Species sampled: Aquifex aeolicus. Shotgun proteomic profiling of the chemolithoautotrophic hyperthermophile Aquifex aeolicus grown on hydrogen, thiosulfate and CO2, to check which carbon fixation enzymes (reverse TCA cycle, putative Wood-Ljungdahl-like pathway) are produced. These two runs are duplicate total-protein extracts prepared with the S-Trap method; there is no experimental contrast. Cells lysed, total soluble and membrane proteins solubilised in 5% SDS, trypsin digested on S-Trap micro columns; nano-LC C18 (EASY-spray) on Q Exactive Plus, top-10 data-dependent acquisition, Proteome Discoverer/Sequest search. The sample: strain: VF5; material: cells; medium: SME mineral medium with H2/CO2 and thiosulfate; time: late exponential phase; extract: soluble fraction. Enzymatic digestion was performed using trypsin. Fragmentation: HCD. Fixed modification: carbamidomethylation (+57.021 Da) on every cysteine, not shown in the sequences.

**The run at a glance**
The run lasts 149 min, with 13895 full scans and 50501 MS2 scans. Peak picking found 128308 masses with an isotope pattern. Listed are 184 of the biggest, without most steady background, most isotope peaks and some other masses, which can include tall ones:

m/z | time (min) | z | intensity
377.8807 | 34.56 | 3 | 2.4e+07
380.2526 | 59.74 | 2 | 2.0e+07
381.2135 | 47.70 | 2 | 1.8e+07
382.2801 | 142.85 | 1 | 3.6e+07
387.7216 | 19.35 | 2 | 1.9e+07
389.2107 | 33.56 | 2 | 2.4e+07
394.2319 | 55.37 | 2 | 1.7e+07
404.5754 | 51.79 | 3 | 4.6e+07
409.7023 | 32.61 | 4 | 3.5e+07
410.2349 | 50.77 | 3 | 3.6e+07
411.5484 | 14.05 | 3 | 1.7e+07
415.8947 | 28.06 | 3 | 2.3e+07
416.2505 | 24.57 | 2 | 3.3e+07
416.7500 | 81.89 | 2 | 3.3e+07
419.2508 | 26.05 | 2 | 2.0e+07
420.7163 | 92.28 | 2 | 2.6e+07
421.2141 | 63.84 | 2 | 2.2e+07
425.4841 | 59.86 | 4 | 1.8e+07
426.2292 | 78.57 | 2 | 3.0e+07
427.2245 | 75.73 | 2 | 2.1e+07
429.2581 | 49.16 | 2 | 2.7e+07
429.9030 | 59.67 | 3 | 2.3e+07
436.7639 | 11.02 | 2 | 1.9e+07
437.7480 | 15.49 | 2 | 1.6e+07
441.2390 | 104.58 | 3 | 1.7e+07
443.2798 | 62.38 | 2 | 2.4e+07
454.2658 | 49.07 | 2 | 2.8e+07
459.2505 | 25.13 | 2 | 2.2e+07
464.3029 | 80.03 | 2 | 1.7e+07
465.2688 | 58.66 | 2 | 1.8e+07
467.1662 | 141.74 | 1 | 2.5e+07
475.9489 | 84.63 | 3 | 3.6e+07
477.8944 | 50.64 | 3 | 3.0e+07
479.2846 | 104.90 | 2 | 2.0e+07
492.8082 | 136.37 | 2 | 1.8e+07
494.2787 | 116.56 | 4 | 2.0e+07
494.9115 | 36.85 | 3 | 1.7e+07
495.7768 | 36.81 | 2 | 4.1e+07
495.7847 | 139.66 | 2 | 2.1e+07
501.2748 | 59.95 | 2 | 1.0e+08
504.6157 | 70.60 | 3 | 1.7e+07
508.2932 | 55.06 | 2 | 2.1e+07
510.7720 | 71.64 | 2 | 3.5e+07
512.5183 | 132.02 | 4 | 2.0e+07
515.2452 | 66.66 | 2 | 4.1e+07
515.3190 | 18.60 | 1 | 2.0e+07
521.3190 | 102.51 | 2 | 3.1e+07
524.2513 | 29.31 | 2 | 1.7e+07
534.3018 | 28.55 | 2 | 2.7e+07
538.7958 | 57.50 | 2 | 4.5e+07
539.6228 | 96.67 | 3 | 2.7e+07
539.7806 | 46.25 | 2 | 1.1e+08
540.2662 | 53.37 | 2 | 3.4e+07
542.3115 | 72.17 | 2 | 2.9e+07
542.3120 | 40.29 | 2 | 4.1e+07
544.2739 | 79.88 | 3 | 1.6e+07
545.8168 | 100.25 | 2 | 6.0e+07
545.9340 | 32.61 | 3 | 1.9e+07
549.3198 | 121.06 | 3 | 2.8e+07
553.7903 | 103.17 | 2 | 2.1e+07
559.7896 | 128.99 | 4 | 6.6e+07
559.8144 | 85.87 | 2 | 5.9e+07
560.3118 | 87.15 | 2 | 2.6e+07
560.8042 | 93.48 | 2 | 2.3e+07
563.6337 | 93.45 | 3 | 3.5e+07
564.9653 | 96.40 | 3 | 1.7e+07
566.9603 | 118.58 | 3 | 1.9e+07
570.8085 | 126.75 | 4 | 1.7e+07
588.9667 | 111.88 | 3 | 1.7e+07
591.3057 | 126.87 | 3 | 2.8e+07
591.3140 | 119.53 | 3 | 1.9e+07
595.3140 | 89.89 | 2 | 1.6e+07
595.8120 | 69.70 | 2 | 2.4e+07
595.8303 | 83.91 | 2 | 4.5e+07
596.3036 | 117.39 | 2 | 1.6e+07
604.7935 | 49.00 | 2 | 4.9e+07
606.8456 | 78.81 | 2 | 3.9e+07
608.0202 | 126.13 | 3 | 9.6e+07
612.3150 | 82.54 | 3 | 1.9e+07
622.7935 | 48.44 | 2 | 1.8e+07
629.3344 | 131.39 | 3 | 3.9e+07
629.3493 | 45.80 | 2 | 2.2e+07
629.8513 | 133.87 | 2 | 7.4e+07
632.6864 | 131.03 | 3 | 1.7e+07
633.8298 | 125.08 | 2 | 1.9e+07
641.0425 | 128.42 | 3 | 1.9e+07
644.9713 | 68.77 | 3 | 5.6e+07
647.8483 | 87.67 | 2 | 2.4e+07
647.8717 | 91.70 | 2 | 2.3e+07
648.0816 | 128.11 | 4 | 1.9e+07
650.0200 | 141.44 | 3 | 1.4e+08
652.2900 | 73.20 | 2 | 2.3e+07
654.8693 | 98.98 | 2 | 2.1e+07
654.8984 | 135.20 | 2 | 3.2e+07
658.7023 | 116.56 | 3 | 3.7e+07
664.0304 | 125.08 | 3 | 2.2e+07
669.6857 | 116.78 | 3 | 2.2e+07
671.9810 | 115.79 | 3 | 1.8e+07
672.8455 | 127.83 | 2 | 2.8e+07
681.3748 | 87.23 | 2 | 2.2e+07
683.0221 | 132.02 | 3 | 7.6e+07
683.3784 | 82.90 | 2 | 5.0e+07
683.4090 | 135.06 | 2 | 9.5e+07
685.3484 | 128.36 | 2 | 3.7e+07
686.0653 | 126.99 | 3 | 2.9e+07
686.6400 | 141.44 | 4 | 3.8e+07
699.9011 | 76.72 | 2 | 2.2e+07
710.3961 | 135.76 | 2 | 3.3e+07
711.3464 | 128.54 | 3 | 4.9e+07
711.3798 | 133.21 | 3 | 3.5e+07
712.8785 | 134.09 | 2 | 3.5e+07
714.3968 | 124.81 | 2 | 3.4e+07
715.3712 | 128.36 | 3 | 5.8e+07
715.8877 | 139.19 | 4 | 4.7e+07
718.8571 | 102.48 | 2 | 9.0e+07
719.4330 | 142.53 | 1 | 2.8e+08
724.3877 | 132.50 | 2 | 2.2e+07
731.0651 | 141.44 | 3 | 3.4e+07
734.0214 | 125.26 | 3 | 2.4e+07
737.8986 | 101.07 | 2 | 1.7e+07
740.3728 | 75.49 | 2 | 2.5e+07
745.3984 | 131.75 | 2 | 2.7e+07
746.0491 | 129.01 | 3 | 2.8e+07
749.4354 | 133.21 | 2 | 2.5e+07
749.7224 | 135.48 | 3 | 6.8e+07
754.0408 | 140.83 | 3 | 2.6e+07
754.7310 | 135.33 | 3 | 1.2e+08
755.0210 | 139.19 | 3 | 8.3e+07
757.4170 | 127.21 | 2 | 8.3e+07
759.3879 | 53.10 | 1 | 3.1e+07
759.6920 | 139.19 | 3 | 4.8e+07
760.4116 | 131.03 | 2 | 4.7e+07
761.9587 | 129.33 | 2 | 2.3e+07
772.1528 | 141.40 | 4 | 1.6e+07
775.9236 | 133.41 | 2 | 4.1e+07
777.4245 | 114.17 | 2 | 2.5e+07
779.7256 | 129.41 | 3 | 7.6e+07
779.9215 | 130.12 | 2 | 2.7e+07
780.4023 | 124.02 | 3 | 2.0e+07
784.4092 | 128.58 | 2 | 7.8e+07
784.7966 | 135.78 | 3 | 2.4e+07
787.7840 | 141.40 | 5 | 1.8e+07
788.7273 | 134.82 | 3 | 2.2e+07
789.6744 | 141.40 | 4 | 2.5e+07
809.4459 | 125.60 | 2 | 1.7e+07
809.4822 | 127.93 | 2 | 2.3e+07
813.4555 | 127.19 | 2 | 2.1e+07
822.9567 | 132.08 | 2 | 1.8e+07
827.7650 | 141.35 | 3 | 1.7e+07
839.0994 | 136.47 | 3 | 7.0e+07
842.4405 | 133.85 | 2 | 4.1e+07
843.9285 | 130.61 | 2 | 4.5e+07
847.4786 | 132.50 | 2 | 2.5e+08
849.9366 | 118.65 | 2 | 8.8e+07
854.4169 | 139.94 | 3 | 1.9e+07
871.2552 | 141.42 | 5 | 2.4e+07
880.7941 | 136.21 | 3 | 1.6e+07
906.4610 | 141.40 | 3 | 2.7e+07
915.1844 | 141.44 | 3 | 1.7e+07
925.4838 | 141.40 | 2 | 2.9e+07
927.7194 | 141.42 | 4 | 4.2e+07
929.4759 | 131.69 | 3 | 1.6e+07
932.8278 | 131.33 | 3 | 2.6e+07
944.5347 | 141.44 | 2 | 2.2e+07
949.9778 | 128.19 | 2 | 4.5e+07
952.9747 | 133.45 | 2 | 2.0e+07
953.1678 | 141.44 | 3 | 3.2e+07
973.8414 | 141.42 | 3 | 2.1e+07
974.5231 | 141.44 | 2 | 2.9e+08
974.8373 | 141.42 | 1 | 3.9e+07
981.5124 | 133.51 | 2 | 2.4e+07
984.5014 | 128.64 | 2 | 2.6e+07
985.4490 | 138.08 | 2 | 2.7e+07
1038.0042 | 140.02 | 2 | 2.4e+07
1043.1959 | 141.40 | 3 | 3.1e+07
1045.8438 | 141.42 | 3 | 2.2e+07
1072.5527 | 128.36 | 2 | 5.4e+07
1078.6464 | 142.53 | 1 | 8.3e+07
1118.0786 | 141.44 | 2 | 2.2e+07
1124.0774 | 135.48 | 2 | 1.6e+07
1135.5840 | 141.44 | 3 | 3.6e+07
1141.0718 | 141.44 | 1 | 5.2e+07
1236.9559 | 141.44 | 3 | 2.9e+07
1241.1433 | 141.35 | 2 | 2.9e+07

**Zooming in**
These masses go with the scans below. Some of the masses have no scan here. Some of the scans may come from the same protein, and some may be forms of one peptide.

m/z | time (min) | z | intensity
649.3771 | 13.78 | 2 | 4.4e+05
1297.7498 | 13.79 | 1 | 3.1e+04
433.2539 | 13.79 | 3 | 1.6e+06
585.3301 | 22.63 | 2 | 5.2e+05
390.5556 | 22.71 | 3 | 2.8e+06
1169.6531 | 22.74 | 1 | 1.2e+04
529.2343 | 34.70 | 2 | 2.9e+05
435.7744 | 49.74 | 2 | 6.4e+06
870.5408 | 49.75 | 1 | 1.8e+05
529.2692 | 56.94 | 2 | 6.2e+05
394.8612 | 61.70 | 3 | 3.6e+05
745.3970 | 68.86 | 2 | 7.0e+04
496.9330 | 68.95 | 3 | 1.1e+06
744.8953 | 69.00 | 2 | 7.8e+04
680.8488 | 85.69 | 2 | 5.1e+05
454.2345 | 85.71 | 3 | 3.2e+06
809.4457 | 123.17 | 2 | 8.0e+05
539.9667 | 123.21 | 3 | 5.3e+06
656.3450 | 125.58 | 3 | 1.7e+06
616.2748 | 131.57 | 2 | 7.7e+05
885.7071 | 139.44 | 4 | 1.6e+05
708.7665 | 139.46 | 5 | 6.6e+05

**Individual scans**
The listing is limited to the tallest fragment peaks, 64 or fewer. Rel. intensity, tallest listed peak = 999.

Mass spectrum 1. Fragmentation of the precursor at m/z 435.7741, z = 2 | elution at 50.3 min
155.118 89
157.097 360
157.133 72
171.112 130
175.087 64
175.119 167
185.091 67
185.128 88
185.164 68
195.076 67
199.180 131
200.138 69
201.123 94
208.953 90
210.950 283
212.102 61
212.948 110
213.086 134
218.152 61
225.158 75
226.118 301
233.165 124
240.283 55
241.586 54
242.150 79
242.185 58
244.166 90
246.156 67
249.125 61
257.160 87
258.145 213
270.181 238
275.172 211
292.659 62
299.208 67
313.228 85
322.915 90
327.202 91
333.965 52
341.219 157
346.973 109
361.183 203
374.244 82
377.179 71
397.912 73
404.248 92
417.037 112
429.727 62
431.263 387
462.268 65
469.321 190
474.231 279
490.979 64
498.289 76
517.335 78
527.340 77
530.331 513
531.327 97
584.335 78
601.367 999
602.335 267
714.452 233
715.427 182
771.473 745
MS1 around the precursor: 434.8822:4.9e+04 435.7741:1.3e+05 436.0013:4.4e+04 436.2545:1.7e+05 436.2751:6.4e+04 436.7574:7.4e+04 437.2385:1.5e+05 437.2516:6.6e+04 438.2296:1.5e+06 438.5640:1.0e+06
Ranking:
  VGIAVGVQK: 99%
Protein: Phosphoenolpyruvate synthase (ppsA, O67899)
Marked peaks: 157.10 (b2), 157.13 (internal IA-CO), 171.11 (internal GI), 185.13 (internal IA), 242.15 (internal GIA), 242.19 (a3), 257.16 (y2-H2O), 258.15 (y2-NH3), 270.18 (b3), 275.17 (y2), 327.20 (internal AVGV), 341.22 (b4), 374.24 (y3), 431.26 (y4), 530.33 (y5), 601.37 (y6), 714.45 (y7), 771.47 (y8)

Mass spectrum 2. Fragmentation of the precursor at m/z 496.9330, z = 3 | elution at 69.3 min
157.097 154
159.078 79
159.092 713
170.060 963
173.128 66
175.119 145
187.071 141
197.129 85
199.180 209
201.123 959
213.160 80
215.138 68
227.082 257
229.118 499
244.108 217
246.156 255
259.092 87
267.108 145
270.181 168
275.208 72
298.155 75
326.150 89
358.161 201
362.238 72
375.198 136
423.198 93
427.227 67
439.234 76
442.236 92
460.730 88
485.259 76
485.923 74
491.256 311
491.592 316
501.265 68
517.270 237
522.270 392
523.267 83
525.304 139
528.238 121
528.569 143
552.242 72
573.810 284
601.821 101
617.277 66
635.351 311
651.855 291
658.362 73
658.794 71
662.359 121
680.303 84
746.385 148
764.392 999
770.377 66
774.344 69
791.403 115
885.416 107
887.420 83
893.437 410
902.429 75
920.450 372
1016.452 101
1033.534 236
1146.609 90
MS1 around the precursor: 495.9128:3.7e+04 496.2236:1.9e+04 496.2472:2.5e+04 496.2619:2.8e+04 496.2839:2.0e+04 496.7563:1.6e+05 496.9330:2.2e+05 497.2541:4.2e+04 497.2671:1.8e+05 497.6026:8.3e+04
Ranking:
  WGVLIEEHYSKK: 99%
Protein: Phosphoenolpyruvate synthase (ppsA, O67899)
Marked peaks: 159.09 (Imm-W), 244.11 (b2), 270.18 (internal GVL), 275.21 (y2), 362.24 (y3), 460.73 (y7++), 485.26 (internal LIEE), 491.26 (precursor-NH3+++), 491.59 (precursor-NH3+++ iso1), 517.27 (y8++), 525.30 (y4), 573.81 (y9++), 651.86 (y11++), 662.36 (y5), 791.40 (y6), 902.43 (y7-H2O), 920.45 (y7), 1033.53 (y8), 1146.61 (y9)
Probably co-isolated: VEELFEAR (2+, m/z 496.76): 175.12 (y1), 229.12 (b2), 246.16 (y2), 358.16 (b3), 375.20 (y3), 522.27 (y4), 635.35 (y5), 764.39 (y6), 893.44 (y7)

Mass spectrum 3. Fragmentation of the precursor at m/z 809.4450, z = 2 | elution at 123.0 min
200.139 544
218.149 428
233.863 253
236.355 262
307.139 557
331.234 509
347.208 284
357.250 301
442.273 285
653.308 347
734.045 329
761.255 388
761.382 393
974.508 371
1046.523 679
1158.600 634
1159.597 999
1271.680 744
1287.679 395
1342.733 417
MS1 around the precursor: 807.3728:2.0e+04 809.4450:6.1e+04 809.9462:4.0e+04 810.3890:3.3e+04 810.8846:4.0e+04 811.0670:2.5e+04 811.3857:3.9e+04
Ranking:
  KFALNDDEILQLAK: 99%
Protein: Phosphoenolpyruvate synthase (ppsA, O67899)
Marked peaks: 200.14 (y2-H2O), 218.15 (y2), 331.23 (y3), 347.21 (b3), 442.27 (b4-H2O), 1046.52 (b9), 1158.60 (y10), 1159.60 (b10), 1271.68 (y11), 1287.68 (b11), 1342.73 (y12)

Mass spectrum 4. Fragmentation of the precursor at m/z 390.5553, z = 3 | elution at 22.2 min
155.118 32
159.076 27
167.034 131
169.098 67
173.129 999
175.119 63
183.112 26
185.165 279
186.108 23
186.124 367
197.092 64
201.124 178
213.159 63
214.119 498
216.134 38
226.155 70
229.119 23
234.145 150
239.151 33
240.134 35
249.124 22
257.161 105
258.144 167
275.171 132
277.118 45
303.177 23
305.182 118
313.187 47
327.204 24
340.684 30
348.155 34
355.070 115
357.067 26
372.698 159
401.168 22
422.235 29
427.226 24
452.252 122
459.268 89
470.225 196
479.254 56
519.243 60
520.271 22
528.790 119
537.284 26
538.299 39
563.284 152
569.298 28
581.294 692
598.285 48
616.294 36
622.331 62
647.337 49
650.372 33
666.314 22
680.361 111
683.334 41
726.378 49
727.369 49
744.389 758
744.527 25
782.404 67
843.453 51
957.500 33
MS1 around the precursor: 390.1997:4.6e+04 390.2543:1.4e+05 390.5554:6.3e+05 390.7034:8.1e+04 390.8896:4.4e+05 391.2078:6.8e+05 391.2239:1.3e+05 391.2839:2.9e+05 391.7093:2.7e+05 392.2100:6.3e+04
Ranking:
  IVNVPKEDQK: 99%
Protein: Phosphoenolpyruvate synthase (ppsA, O67899)
Marked peaks: 185.17 (a2), 213.16 (b2), 257.16 (y2-H2O), 258.14 (y2-NH3), 275.17 (y2), 313.19 (internal VNV), 327.20 (b3), 372.70 (y6++), 422.24 (y7++), 470.23 (internal PKED), 479.25 (y8++), 519.24 (y4), 520.27 (y9-NH3++), 528.79 (y9++), 598.29 (internal PKEDQ), 647.34 (y5), 726.38 (y6-H2O), 727.37 (y6-NH3), 744.39 (y6), 843.45 (y7), 957.50 (y8)
Probably co-isolated: TVEFASK (2+, m/z 391.21): 201.12 (b2), 234.15 (y2), 305.18 (y3), 452.25 (y4), 581.29 (y5), 680.36 (y6)

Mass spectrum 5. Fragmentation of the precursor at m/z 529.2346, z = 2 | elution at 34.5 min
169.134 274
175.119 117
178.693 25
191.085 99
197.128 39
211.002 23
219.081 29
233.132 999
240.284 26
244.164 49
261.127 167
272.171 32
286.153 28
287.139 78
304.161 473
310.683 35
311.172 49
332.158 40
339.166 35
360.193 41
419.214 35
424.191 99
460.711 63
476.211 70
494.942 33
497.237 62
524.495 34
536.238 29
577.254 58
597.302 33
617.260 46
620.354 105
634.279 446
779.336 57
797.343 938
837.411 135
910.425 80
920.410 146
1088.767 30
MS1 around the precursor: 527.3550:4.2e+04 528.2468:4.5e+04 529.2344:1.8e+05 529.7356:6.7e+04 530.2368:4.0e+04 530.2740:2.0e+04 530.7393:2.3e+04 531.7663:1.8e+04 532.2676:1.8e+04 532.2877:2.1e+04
Ranking:
  M(ox)IYGTGDER: 99%
Protein: Phosphoenolpyruvate synthase (ppsA, O67899)
Marked peaks: 175.12 (y1), 197.13 (b2-CH4SO), 233.13 (a2), 261.13 (b2), 286.15 (y2-H2O), 287.14 (y2-NH3), 304.16 (y2), 360.19 (b3-CH4SO), 424.19 (b3), 476.21 (y4), 497.24 (precursor-CH4SO++), 577.25 (y5), 634.28 (y6), 779.34 (y7-H2O), 797.34 (y7), 910.43 (y8)

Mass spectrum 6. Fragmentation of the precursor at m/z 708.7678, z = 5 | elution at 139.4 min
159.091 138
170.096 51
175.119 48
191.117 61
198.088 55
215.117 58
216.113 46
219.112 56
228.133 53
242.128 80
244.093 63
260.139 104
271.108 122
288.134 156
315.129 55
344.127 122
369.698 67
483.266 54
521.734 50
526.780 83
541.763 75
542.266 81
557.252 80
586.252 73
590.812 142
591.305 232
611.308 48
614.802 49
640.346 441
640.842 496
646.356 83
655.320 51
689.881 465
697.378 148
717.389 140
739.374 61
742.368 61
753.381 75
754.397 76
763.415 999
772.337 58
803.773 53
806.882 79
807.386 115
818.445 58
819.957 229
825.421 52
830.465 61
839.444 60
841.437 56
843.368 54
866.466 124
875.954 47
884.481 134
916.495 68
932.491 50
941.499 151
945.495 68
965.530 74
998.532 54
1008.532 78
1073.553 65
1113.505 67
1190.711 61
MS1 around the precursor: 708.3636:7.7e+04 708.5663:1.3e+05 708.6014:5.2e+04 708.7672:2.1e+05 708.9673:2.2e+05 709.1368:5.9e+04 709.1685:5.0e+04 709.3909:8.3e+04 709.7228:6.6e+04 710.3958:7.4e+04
Ranking:
  WTPMDIEWAKDGILNELFVVQARPETVHSR at M+2: 90%
Protein: Phosphoenolpyruvate synthase (ppsA, O67899)
Marked peaks: 159.09 (Imm-W), 175.12 (y1), 228.13 (internal LN), 244.09 (internal NE), 260.14 (a2), 288.13 (b2), 344.13 (internal PMD), 526.78 (y9++), 586.25 (internal PMDIE), 590.81 (y10++), 640.35 (y11++), 640.84 (y11++ iso1), 689.88 (y12++), 763.42 (y13++), 772.34 (internal PMDIEW), 819.96 (y14++), 825.42 (y7), 884.48 (y15++), 932.49 (y16-H2O++), 941.50 (y16++)

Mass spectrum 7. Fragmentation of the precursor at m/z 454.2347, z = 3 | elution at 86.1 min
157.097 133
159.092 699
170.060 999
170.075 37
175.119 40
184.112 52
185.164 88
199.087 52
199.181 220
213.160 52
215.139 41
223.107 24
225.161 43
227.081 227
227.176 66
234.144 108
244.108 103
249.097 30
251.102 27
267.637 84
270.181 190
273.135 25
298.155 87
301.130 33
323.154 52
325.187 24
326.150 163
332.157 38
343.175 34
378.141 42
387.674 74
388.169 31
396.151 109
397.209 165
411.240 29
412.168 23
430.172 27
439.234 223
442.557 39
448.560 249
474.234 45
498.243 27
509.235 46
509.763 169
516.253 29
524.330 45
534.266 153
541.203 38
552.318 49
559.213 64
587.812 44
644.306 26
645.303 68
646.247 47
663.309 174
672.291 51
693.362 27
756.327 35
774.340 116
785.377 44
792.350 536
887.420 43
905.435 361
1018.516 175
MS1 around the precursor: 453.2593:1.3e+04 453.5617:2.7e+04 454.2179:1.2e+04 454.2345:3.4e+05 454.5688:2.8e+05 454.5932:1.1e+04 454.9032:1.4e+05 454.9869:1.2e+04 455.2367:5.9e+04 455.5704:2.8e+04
Compared with scan 2, this peptide measures about 128.09 Da lighter. Shared peaks include that scan's b2. Shifted by that mass: scan 2's y3 to 234.14 (y2 here), y4 to 397.21 (y3 here), y5 to 534.27 (y4 here), y6 to 663.31 (y5 here), y7 to 792.35 (y6 here).
Ranking:
  WGVLIEEHYSK: 99%
Protein: Phosphoenolpyruvate synthase (ppsA, O67899)
Marked peaks: 157.10 (internal GV), 159.09 (Imm-W), 185.16 (internal VL-CO), 199.18 (internal LI-CO), 213.16 (internal VL), 223.11 (internal YS-CO), 227.18 (internal LI), 234.14 (y2), 244.11 (b2), 251.10 (internal YS), 267.64 (y4++), 270.18 (internal GVL), 273.14 (internal HY-CO), 301.13 (internal HY), 323.15 (y5-H2O++), 332.16 (y5++), 343.18 (b3), 378.14 (internal EEH-H2O), 387.67 (y6-H2O++), 388.17 (y6-NH3++), 396.15 (internal EEH), 397.21 (y3), 430.17 (internal EHY), 448.56 (precursor-NH3+++), 509.24 (internal IEEH), 509.76 (y8++), 516.25 (y4-H2O), 534.27 (y4), 559.21 (internal EEHY), 587.81 (y10++), 645.30 (y5-H2O), 663.31 (y5), 774.34 (y6-H2O), 792.35 (y6), 887.42 (y7-H2O), 905.44 (y7), 1018.52 (y8)

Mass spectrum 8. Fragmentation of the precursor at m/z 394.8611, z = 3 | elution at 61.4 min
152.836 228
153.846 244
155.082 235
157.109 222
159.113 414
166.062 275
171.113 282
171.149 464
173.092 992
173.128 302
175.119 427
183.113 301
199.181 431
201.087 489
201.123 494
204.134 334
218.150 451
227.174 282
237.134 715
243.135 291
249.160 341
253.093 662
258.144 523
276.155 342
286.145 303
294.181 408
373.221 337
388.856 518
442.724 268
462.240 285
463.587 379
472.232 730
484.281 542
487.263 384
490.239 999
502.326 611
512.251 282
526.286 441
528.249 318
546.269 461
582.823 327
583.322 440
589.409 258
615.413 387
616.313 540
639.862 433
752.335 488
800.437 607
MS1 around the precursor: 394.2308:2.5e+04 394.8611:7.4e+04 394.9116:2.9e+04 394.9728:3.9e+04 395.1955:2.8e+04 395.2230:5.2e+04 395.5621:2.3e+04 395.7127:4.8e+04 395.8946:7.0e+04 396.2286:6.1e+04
Ranking:
  ERFGFDHFK: 95%
Protein: Phosphoenolpyruvate synthase (ppsA, O67899)
Marked peaks: 286.15 (b2), 294.18 (y2), 388.86 (precursor-H2O+++), 472.23 (b4-H2O), 490.24 (b4), 528.25 (y4-H2O), 546.27 (y4), 752.34 (b6)

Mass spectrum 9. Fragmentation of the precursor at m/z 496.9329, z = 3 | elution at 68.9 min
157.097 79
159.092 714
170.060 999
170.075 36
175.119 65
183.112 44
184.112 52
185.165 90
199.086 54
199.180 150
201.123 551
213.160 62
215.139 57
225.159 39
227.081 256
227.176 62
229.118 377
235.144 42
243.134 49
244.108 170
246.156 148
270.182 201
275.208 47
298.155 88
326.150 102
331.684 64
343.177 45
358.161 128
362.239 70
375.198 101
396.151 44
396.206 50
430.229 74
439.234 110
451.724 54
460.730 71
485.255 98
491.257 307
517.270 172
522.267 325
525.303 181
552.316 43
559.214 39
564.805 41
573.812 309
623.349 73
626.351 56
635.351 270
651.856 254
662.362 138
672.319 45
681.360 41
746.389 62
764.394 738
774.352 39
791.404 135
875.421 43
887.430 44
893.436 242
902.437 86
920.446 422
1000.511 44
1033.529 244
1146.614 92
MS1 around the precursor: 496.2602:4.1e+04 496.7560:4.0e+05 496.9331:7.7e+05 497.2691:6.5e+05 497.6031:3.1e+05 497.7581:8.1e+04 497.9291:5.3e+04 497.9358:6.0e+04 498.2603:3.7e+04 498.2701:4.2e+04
Same precursor as scan 2 and at about the same time. Recurring here: scan 2's y6, y7, y7++, y8, y8++, y9, y9++ and y11++.
Ranking:
  WGVLIEEHYSKK: 99%
Protein: Phosphoenolpyruvate synthase (ppsA, O67899)
Marked peaks: 159.09 (Imm-W), 244.11 (b2), 270.18 (internal GVL), 275.21 (y2), 331.68 (y5++), 343.18 (b3), 362.24 (y3), 396.15 (internal EEH), 396.21 (y6++), 451.72 (y7-H2O++), 460.73 (y7++), 491.26 (precursor-NH3+++), 517.27 (y8++), 525.30 (y4), 559.21 (internal EEHY), 564.81 (y9-H2O++), 573.81 (y9++), 623.35 (y10++), 651.86 (y11++), 662.36 (y5), 791.40 (y6), 902.44 (y7-H2O), 920.45 (y7), 1033.53 (y8), 1146.61 (y9)

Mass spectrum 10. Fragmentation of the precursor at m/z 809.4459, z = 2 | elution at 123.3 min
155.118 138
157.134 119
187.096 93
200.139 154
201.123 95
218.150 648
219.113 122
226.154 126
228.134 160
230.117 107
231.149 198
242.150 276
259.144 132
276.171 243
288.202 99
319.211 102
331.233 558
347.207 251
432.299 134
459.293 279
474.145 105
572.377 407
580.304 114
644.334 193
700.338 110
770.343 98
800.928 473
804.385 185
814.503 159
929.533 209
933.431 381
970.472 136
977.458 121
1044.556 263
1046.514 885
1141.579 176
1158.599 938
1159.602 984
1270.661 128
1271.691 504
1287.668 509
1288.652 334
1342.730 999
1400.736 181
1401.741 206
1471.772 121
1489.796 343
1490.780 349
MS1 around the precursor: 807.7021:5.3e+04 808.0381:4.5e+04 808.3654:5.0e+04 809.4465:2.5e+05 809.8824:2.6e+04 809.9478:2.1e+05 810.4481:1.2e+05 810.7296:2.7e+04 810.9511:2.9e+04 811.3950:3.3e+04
Same precursor as scan 3 and at about the same time. Shared peaks include scan 3's b9, b10, b11, y2, y3, y10, y11 and y12.
Ranking:
  KFALNDDEILQLAK: 99%
Protein: Phosphoenolpyruvate synthase (ppsA, O67899)
Marked peaks: 200.14 (y2-H2O), 201.12 (y2-NH3), 218.15 (y2), 219.11 (internal FA), 228.13 (internal LN), 242.15 (internal LQ), 259.14 (b2-NH3), 276.17 (b2), 319.21 (a3), 331.23 (y3), 347.21 (b3), 459.29 (y4), 474.15 (internal NDDE), 572.38 (y5), 580.30 (b10++), 644.33 (b11++), 800.93 (precursor-NH3++), 804.39 (b7), 814.50 (y7), 929.53 (y8), 933.43 (b8), 1044.56 (y9), 1046.51 (b9), 1141.58 (b10-H2O), 1158.60 (y10), 1159.60 (b10), 1271.69 (y11), 1287.67 (b11), 1342.73 (y12), 1400.74 (b12), 1401.74 (b12 iso1), 1471.77 (b13), 1489.80 (y13)

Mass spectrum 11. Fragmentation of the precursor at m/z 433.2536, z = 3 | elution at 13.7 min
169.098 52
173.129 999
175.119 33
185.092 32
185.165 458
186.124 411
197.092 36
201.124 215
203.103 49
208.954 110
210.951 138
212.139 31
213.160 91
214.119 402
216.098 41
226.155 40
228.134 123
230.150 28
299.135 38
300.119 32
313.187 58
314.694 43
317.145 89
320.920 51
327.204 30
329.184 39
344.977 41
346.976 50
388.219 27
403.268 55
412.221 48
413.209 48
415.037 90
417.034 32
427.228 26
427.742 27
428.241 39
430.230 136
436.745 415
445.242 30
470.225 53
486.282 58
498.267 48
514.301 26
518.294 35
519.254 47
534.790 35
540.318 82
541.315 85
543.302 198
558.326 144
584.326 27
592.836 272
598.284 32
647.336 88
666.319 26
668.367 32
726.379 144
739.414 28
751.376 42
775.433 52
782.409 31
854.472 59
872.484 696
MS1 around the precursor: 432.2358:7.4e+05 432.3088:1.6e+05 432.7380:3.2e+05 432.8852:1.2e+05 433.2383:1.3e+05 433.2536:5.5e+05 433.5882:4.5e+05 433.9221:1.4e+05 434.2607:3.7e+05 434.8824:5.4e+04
Against scan 4, this peptide measures about 128.09 Da heavier. The peaks in common include scan 4's b2 and b3. Moved by the same mass, divided by the ion's charge: scan 4's y2 to 403.27 (y3 here), y4 to 647.34 (y5 here), y5 to 775.43 (y6 here), y6 to 872.48 (y7 here), y6++ to 436.75 (y7++ here).
Ranking:
  IVNVPKEDQKK: 99%
Protein: Phosphoenolpyruvate synthase (ppsA, O67899)
Marked peaks: 185.17 (a2), 213.16 (b2), 313.19 (internal VNV), 327.20 (b3), 388.22 (y6++), 403.27 (y3), 427.74 (y7-H2O++), 436.75 (y7++), 470.23 (internal PKED), 486.28 (y8++), 518.29 (y4), 534.79 (y9-NH3++), 543.30 (y9++), 584.33 (y10-NH3++), 592.84 (y10++), 598.28 (internal PKEDQ), 647.34 (y5), 726.38 (internal PKEDQK), 775.43 (y6), 854.47 (y7-H2O), 872.48 (y7)

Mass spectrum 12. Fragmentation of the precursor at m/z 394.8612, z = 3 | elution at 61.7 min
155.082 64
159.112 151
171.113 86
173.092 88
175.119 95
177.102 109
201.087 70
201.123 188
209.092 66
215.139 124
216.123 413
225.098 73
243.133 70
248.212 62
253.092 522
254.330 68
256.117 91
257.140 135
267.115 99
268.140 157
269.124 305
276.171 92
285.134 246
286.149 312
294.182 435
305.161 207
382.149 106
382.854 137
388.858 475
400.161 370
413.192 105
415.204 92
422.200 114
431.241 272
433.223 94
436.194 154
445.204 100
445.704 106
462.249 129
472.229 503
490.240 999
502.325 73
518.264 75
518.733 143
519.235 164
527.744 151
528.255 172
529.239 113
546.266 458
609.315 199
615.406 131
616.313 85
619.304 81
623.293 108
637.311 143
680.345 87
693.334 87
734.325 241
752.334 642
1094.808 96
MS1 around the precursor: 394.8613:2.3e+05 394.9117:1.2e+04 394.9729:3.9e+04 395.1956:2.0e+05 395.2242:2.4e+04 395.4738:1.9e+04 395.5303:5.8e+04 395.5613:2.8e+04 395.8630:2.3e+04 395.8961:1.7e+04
The same precursor as scan 8 and at about the same time. Recurring here: that scan's b2, b4, b6, y2 and y4.
Ranking:
  ERFGFDHFK: 99%
Protein: Phosphoenolpyruvate synthase (ppsA, O67899)
Marked peaks: 216.12 (y3++), 225.10 (internal DH-CO), 253.09 (internal DH), 257.14 (internal HF-CO), 268.14 (b2-H2O), 269.12 (b2-NH3), 276.17 (y2-H2O), 285.13 (internal HF), 286.15 (b2), 294.18 (y2), 388.86 (precursor-H2O+++), 400.16 (internal FDH), 415.20 (b3-H2O), 431.24 (y3), 433.22 (b3), 436.19 (b7-H2O++), 445.20 (b7++), 445.70 (b7++ iso1), 462.25 (a4), 472.23 (b4-H2O), 490.24 (b4), 518.26 (y8-H2O++), 518.73 (b8++), 519.24 (b8++ iso1), 528.26 (y4-H2O), 529.24 (y4-NH3), 546.27 (y4), 609.32 (a5), 619.30 (b5-H2O), 637.31 (b5), 693.33 (y5), 734.33 (b6-H2O), 752.33 (b6)

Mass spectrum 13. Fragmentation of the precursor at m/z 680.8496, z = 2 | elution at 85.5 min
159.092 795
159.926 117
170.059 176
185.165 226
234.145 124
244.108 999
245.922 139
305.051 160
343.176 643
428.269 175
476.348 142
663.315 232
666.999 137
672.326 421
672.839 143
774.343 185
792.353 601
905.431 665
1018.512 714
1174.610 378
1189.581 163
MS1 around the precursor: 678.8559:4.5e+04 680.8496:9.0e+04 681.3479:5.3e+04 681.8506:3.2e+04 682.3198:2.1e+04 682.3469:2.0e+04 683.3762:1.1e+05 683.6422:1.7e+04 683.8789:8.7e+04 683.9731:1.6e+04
Same neutral mass as scan 7, in a different charge state. Shared peaks include scan 7's b2, b3, y2, y5, y6, y7 and y8.
Ranking:
  WGVLIEEHYSK: 99%
Protein: Phosphoenolpyruvate synthase (ppsA, O67899)
Marked peaks: 159.09 (Imm-W), 234.15 (y2), 244.11 (b2), 343.18 (b3), 663.32 (y5), 774.34 (y6-H2O), 792.35 (y6), 905.43 (y7), 1018.51 (y8), 1174.61 (y10)

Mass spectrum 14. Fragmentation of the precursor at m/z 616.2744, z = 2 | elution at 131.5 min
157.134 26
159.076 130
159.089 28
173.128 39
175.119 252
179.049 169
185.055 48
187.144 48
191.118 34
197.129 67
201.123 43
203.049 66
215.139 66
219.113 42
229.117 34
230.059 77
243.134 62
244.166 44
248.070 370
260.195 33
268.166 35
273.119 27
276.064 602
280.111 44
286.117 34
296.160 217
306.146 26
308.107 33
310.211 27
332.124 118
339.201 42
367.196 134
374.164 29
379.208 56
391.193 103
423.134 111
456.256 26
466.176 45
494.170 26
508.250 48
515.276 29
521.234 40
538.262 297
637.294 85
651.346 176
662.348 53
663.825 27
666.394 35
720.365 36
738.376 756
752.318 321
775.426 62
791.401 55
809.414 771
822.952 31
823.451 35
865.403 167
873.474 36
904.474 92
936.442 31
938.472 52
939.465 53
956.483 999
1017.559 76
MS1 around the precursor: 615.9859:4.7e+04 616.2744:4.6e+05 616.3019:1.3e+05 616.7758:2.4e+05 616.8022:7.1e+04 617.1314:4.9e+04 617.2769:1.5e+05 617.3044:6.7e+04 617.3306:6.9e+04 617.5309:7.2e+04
Ranking:
  N(deam)CFASLFTDR: 99%
Protein: Phosphoenolpyruvate synthase (ppsA, O67899)
Marked peaks: 159.08 (internal AS), 173.13 (internal SL-CO), 175.12 (y1), 191.12 (internal FA-CO), 201.12 (internal SL), 219.11 (internal FA), 248.07 (a2), 273.12 (y2-NH3), 276.06 (b2), 280.11 (internal CF-CO), 306.15 (internal FAS), 308.11 (internal CF), 374.16 (y3-NH3), 391.19 (y3), 423.13 (b3), 466.18 (a4), 494.17 (b4), 521.23 (y4-NH3), 538.26 (y4), 651.35 (y5), 720.37 (y6-H2O), 738.38 (y6), 791.40 (y7-H2O), 809.41 (y7), 938.47 (y8-H2O), 956.48 (y8)

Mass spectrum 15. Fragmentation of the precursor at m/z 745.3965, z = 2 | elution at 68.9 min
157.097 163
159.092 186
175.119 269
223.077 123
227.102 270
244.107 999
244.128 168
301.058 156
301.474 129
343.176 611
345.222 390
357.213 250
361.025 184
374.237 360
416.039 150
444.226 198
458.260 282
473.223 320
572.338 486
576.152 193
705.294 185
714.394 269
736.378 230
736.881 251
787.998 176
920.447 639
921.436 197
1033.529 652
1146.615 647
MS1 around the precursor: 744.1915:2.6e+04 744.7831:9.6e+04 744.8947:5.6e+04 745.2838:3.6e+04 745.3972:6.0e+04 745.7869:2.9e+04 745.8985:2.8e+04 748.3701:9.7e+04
Ranking:
  WGVLIEEHYSKK at M+1: 85%
Protein: Phosphoenolpyruvate synthase (ppsA, O67899)
Marked peaks: 157.10 (internal GV), 159.09 (Imm-W), 244.11 (b2), 343.18 (b3), 736.38 (precursor-NH3++), 736.88 (precursor-NH3++ iso1), 920.45 (y7), 1033.53 (y8), 1146.62 (y9)

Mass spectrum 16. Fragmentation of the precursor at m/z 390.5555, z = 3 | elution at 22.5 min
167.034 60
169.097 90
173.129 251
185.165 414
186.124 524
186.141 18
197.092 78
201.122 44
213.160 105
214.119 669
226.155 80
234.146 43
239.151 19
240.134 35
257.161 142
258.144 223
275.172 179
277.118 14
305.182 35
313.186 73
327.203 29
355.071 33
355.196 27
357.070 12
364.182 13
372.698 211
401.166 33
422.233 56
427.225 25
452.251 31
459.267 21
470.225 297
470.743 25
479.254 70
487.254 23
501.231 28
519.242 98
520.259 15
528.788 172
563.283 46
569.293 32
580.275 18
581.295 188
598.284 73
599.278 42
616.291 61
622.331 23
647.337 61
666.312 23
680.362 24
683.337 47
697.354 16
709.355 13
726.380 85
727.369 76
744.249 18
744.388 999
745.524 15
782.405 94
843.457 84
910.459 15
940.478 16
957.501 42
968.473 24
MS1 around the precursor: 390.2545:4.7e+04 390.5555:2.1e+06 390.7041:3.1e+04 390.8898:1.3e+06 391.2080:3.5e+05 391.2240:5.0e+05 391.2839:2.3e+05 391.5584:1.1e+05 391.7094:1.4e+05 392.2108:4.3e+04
Same precursor as scan 4 and at about the same time. The peaks in common include that scan's y5, y6, y6++, y7, y7++, y8, y8++ and y9++.
Ranking:
  IVNVPKEDQK: 99%
Protein: Phosphoenolpyruvate synthase (ppsA, O67899)
Marked peaks: 185.17 (a2), 186.12 (internal VN-CO), 213.16 (b2), 214.12 (internal VN), 226.16 (internal PK), 257.16 (y2-H2O), 258.14 (y2-NH3), 275.17 (y2), 313.19 (internal VNV), 327.20 (b3), 355.20 (internal PKE), 364.18 (y6-NH3++), 372.70 (y6++), 422.23 (y7++), 470.23 (internal PKED), 470.74 (y8-NH3++), 479.25 (y8++), 501.23 (y4-H2O), 519.24 (y4), 528.79 (y9++), 598.28 (internal PKEDQ), 647.34 (y5), 726.38 (y6-H2O), 727.37 (y6-NH3), 744.39 (y6), 843.46 (y7), 940.48 (y8-NH3), 957.50 (y8)

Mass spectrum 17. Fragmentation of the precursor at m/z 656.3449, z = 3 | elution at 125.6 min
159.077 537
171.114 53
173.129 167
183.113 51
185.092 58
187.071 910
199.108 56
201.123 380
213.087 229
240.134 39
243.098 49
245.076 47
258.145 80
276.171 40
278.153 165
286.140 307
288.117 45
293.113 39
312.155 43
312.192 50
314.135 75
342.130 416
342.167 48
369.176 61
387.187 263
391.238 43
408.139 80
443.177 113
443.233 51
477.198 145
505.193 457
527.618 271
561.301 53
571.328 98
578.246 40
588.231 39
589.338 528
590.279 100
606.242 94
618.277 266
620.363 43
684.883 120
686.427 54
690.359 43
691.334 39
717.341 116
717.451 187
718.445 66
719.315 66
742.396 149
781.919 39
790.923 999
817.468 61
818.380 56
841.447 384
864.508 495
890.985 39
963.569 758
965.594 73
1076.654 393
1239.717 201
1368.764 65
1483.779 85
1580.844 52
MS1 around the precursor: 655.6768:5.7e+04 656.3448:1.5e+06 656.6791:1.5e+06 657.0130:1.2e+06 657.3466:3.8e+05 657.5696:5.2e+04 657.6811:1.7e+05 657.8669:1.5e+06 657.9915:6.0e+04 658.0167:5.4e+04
Ranking:
  GEVTPDEYIVFKPTLMK: 99%
Protein: Phosphoenolpyruvate synthase (ppsA, O67899)
Marked peaks: 159.08 (a2), 171.11 (internal TP-CO), 173.13 (internal VT-CO), 183.11 (internal VT-H2O), 185.09 (internal PD-CO), 187.07 (b2), 199.11 (internal TP), 201.12 (internal VT), 213.09 (internal PD), 245.08 (internal DE), 258.15 (a3), 276.17 (internal FK), 278.15 (y2), 286.14 (b3), 293.11 (internal EY), 312.19 (internal PTL), 314.14 (internal TPD), 342.13 (internal PDE), 369.18 (b4-H2O), 387.19 (b4), 391.24 (y3), 408.14 (internal DEY), 443.18 (internal TPDE), 443.23 (internal PTLM), 505.19 (internal PDEY), 561.30 (y14+++), 571.33 (y5-H2O), 589.34 (y5), 618.28 (internal PDEYI), 620.36 (y10++), 684.88 (y11++), 717.34 (internal PDEYIV), 742.40 (y12++), 781.92 (y13-H2O++), 790.92 (y13++), 841.45 (y14++), 864.51 (y7), 890.99 (y15++), 963.57 (y8), 1076.65 (y9), 1239.72 (y10), 1368.76 (y11), 1483.78 (y12), 1580.84 (y13)

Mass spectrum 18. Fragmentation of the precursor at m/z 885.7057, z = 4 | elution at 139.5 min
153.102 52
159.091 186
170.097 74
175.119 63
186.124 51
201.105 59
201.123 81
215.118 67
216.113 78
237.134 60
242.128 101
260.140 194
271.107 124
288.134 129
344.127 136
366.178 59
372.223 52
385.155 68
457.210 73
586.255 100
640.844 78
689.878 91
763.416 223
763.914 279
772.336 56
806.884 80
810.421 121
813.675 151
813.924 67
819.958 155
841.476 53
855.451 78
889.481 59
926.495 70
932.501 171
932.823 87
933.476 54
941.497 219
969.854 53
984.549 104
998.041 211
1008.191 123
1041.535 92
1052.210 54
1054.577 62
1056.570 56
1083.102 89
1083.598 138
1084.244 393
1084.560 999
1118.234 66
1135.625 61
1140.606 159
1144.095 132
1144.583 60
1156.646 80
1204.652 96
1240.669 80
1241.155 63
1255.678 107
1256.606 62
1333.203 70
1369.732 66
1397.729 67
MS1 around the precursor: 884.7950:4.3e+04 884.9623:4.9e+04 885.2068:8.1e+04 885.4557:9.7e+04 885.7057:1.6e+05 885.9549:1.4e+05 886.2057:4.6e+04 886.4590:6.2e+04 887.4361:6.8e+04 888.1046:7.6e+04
Ranking:
  WTPMDIEWAKDGILNELFVVQARPETVHSR at M+2: 99%
Protein: Phosphoenolpyruvate synthase (ppsA, O67899)
Marked peaks: 159.09 (Imm-W), 175.12 (y1), 260.14 (a2), 288.13 (b2), 344.13 (internal PMD), 457.21 (internal PMDI), 586.26 (internal PMDIE), 689.88 (y12++), 763.42 (y13++), 763.91 (y13++ iso1), 772.34 (internal PMDIEW), 819.96 (y14++), 932.50 (y16-H2O++), 941.50 (y16++), 969.85 (y25+++), 998.04 (y17++), 1008.19 (y26+++), 1054.58 (y18++), 1083.10 (y19++), 1083.60 (y19++ iso1), 1140.61 (y20++), 1204.65 (y21++), 1333.20 (y23++), 1397.73 (y24++)

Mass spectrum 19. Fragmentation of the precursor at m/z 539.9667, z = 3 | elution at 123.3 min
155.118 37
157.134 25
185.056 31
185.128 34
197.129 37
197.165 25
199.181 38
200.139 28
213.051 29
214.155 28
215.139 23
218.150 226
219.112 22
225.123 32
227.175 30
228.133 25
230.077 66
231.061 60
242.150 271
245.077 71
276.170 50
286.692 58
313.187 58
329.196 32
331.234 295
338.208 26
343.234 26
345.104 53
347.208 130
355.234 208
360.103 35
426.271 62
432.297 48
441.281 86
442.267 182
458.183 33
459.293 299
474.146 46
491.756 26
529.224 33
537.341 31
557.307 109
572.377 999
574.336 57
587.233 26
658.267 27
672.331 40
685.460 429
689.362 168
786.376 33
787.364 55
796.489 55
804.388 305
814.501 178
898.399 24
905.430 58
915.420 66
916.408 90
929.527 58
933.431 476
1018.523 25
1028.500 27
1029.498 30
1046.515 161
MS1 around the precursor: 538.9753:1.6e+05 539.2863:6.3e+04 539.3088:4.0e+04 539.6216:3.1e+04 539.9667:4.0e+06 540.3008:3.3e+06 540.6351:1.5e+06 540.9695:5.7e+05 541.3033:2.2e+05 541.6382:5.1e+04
Same neutral mass as scan 10, in a different charge state and at about the same time. The peaks in common include scan 10's b8, b9, y2, y3, y4, y5, y7 and y8.
Ranking:
  KFALNDDEILQLAK: 99%
Protein: Phosphoenolpyruvate synthase (ppsA, O67899)
Marked peaks: 157.13 (internal AL-CO), 185.13 (internal AL), 199.18 (internal IL-CO), 200.14 (y2-H2O), 214.16 (internal LQ-CO), 218.15 (y2), 219.11 (internal FA), 227.18 (internal IL), 228.13 (internal LN), 230.08 (internal ND), 231.06 (internal DD), 242.15 (internal LQ), 245.08 (internal DE), 276.17 (b2), 286.69 (y5++), 313.19 (internal QLA), 329.20 (b3-H2O), 331.23 (y3), 343.23 (y6++), 345.10 (internal NDD), 347.21 (b3), 355.23 (internal ILQ), 360.10 (internal DDE), 426.27 (internal LQLA), 441.28 (y4-H2O), 442.27 (y4-NH3), 459.29 (y4), 474.15 (internal NDDE), 557.31 (b5-NH3), 572.38 (y5), 574.34 (b5), 672.33 (b6-NH3), 685.46 (y6), 689.36 (b6), 786.38 (b7-H2O), 787.36 (b7-NH3), 796.49 (y7-H2O), 804.39 (b7), 814.50 (y7), 905.43 (a8), 915.42 (b8-H2O), 916.41 (b8-NH3), 929.53 (y8), 933.43 (b8), 1018.52 (a9), 1028.50 (b9-H2O), 1029.50 (b9-H2O iso1), 1046.52 (b9)

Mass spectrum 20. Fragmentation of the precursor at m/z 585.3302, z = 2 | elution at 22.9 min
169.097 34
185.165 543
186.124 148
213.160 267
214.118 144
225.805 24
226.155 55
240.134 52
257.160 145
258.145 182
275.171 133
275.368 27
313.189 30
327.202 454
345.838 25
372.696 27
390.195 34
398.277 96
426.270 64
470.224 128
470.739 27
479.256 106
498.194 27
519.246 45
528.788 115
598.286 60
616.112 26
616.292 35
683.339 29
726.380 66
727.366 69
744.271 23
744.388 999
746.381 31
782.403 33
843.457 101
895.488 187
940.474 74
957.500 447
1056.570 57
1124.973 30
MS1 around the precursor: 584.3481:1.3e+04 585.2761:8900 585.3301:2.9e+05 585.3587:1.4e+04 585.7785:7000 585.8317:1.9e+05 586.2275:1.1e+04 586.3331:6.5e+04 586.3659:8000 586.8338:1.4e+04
The same neutral mass as scan 16, at another charge and at about the same time. Shared peaks include scan 16's y2, y4, y6, y6++, y7, y8, y8++ and y9++.
Ranking:
  IVNVPKEDQK: 99%
Protein: Phosphoenolpyruvate synthase (ppsA, O67899)
Marked peaks: 185.17 (a2), 186.12 (internal VN-CO), 213.16 (b2), 214.12 (internal VN), 226.16 (internal PK), 257.16 (y2-H2O), 258.15 (y2-NH3), 275.17 (y2), 313.19 (internal VNV), 327.20 (b3), 372.70 (y6++), 390.20 (y3), 398.28 (a4), 426.27 (b4), 470.22 (internal PKED), 470.74 (y8-NH3++), 479.26 (y8++), 519.25 (y4), 528.79 (y9++), 598.29 (internal PKEDQ), 726.38 (y6-H2O), 727.37 (y6-NH3), 744.39 (y6), 843.46 (y7), 895.49 (b8), 940.47 (y8-NH3), 957.50 (y8), 1056.57 (y9)

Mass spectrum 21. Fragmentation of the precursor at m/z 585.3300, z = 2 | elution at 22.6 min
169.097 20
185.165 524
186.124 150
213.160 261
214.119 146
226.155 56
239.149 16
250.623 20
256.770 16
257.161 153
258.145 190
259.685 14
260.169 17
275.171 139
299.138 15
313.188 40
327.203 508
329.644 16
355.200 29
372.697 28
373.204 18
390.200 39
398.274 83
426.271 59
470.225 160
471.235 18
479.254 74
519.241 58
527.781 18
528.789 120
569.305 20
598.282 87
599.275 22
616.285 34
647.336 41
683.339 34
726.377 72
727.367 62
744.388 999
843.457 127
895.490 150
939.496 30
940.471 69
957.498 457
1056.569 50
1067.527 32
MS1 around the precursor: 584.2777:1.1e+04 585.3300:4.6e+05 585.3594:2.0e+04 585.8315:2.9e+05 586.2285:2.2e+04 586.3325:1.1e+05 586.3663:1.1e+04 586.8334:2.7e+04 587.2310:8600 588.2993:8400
Same precursor as scan 20 and at about the same time. The peaks in common include scan 20's y4, y6, y6++, y7, y8, y8++, y9 and y9++.
Ranking:
  IVNVPKEDQK: 99%
Protein: Phosphoenolpyruvate synthase (ppsA, O67899)
Marked peaks: 185.17 (a2), 186.12 (internal VN-CO), 213.16 (b2), 214.12 (internal VN), 226.16 (internal PK), 257.16 (y2-H2O), 258.15 (y2-NH3), 275.17 (y2), 313.19 (internal VNV), 327.20 (b3), 355.20 (internal PKE), 372.70 (y6++), 390.20 (y3), 398.27 (a4), 426.27 (b4), 470.23 (internal PKED), 479.25 (y8++), 519.24 (y4), 528.79 (y9++), 598.28 (internal PKEDQ), 647.34 (y5), 726.38 (y6-H2O), 727.37 (y6-NH3), 744.39 (y6), 843.46 (y7), 895.49 (b8), 939.50 (y8-H2O), 940.47 (y8-NH3), 957.50 (y8), 1056.57 (y9)

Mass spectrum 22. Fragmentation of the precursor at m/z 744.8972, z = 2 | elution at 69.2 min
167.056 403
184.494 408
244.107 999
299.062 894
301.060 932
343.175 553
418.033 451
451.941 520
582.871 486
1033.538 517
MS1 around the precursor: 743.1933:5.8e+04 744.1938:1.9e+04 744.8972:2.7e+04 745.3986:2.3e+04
The same neutral mass as scan 9, in a different charge state and at about the same time. Shared peaks include scan 9's b2, b3 and y8.
Ranking:
  WGVLIEEHYSKK: 90%
Protein: Phosphoenolpyruvate synthase (ppsA, O67899)
Marked peaks: 244.11 (b2), 343.18 (b3), 1033.54 (y8)

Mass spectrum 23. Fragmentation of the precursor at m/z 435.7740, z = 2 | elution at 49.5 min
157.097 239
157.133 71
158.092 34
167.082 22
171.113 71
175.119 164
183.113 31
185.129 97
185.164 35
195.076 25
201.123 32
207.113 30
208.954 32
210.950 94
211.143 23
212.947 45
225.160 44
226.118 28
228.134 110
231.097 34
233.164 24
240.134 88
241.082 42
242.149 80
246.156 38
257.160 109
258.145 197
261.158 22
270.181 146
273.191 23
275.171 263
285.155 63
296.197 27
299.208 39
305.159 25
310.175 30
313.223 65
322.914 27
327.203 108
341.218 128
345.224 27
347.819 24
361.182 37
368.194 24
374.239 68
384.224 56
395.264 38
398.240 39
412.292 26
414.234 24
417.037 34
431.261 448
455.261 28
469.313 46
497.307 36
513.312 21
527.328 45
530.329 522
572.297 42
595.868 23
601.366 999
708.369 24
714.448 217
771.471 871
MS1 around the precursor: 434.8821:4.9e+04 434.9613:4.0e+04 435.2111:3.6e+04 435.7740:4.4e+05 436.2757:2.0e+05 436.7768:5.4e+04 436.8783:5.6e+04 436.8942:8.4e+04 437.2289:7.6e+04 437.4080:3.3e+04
The same precursor as scan 1. Recurring here: scan 1's b4, y2, y3, y4, y5, y6, y7 and y8.
Ranking:
  VGIAVGVQK: 99%
Protein: Phosphoenolpyruvate synthase (ppsA, O67899)
Marked peaks: 157.10 (b2), 157.13 (internal IA-CO), 171.11 (internal GI), 185.13 (internal IA), 228.13 (internal VQ), 242.15 (internal GIA), 257.16 (y2-H2O), 258.15 (y2-NH3), 270.18 (b3), 275.17 (y2), 285.16 (internal GVQ), 313.22 (a4), 327.20 (internal AVGV), 341.22 (b4), 374.24 (y3), 384.22 (internal VGVQ), 414.23 (y4-NH3), 431.26 (y4), 469.31 (a6), 497.31 (b6), 530.33 (y5), 601.37 (y6), 714.45 (y7), 771.47 (y8)

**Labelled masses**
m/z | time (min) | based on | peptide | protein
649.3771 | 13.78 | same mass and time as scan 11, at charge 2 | IVNVPKEDQKK | ppsA
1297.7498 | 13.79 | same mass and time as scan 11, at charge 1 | IVNVPKEDQKK | ppsA
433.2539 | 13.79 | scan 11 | IVNVPKEDQKK | ppsA
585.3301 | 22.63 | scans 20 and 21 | IVNVPKEDQK | ppsA
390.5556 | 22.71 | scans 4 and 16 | IVNVPKEDQK | ppsA
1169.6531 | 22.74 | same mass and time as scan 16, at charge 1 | IVNVPKEDQK | ppsA
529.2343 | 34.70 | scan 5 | M(ox)IYGTGDER | ppsA
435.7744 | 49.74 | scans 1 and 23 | VGIAVGVQK | ppsA
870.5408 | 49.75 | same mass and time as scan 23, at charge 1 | VGIAVGVQK | ppsA
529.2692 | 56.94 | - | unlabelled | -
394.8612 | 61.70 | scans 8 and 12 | ERFGFDHFK | ppsA
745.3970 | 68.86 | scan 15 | WGVLIEEHYSKK at M+1 | ppsA
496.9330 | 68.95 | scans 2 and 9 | WGVLIEEHYSKK | ppsA
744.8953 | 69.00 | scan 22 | WGVLIEEHYSKK | ppsA
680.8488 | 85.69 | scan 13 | WGVLIEEHYSK | ppsA
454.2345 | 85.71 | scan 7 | WGVLIEEHYSK | ppsA
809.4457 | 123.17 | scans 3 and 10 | KFALNDDEILQLAK | ppsA
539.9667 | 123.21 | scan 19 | KFALNDDEILQLAK | ppsA
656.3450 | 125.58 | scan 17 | GEVTPDEYIVFKPTLMK | ppsA
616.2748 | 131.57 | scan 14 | N(deam)CFASLFTDR | ppsA
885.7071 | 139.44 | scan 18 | WTPMDIEWAKDGILNELFVVQARPETVHSR at M+2 | ppsA
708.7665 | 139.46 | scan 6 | WTPMDIEWAKDGILNELFVVQARPETVHSR at M+2 | ppsA

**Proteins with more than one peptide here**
- Scans 1, 2, 3, 4, 5, 6, 7, 8, 9, 10, 11, 12, 13, 14, 15, 16, 17, 18, 19, 20, 21, 22 and 23: 11 peptides of Phosphoenolpyruvate synthase (ppsA, O67899). These scans cover residues 164-173, 179-196, 236-252, 269-277, 280-315 and 319-348 of its 856 residues.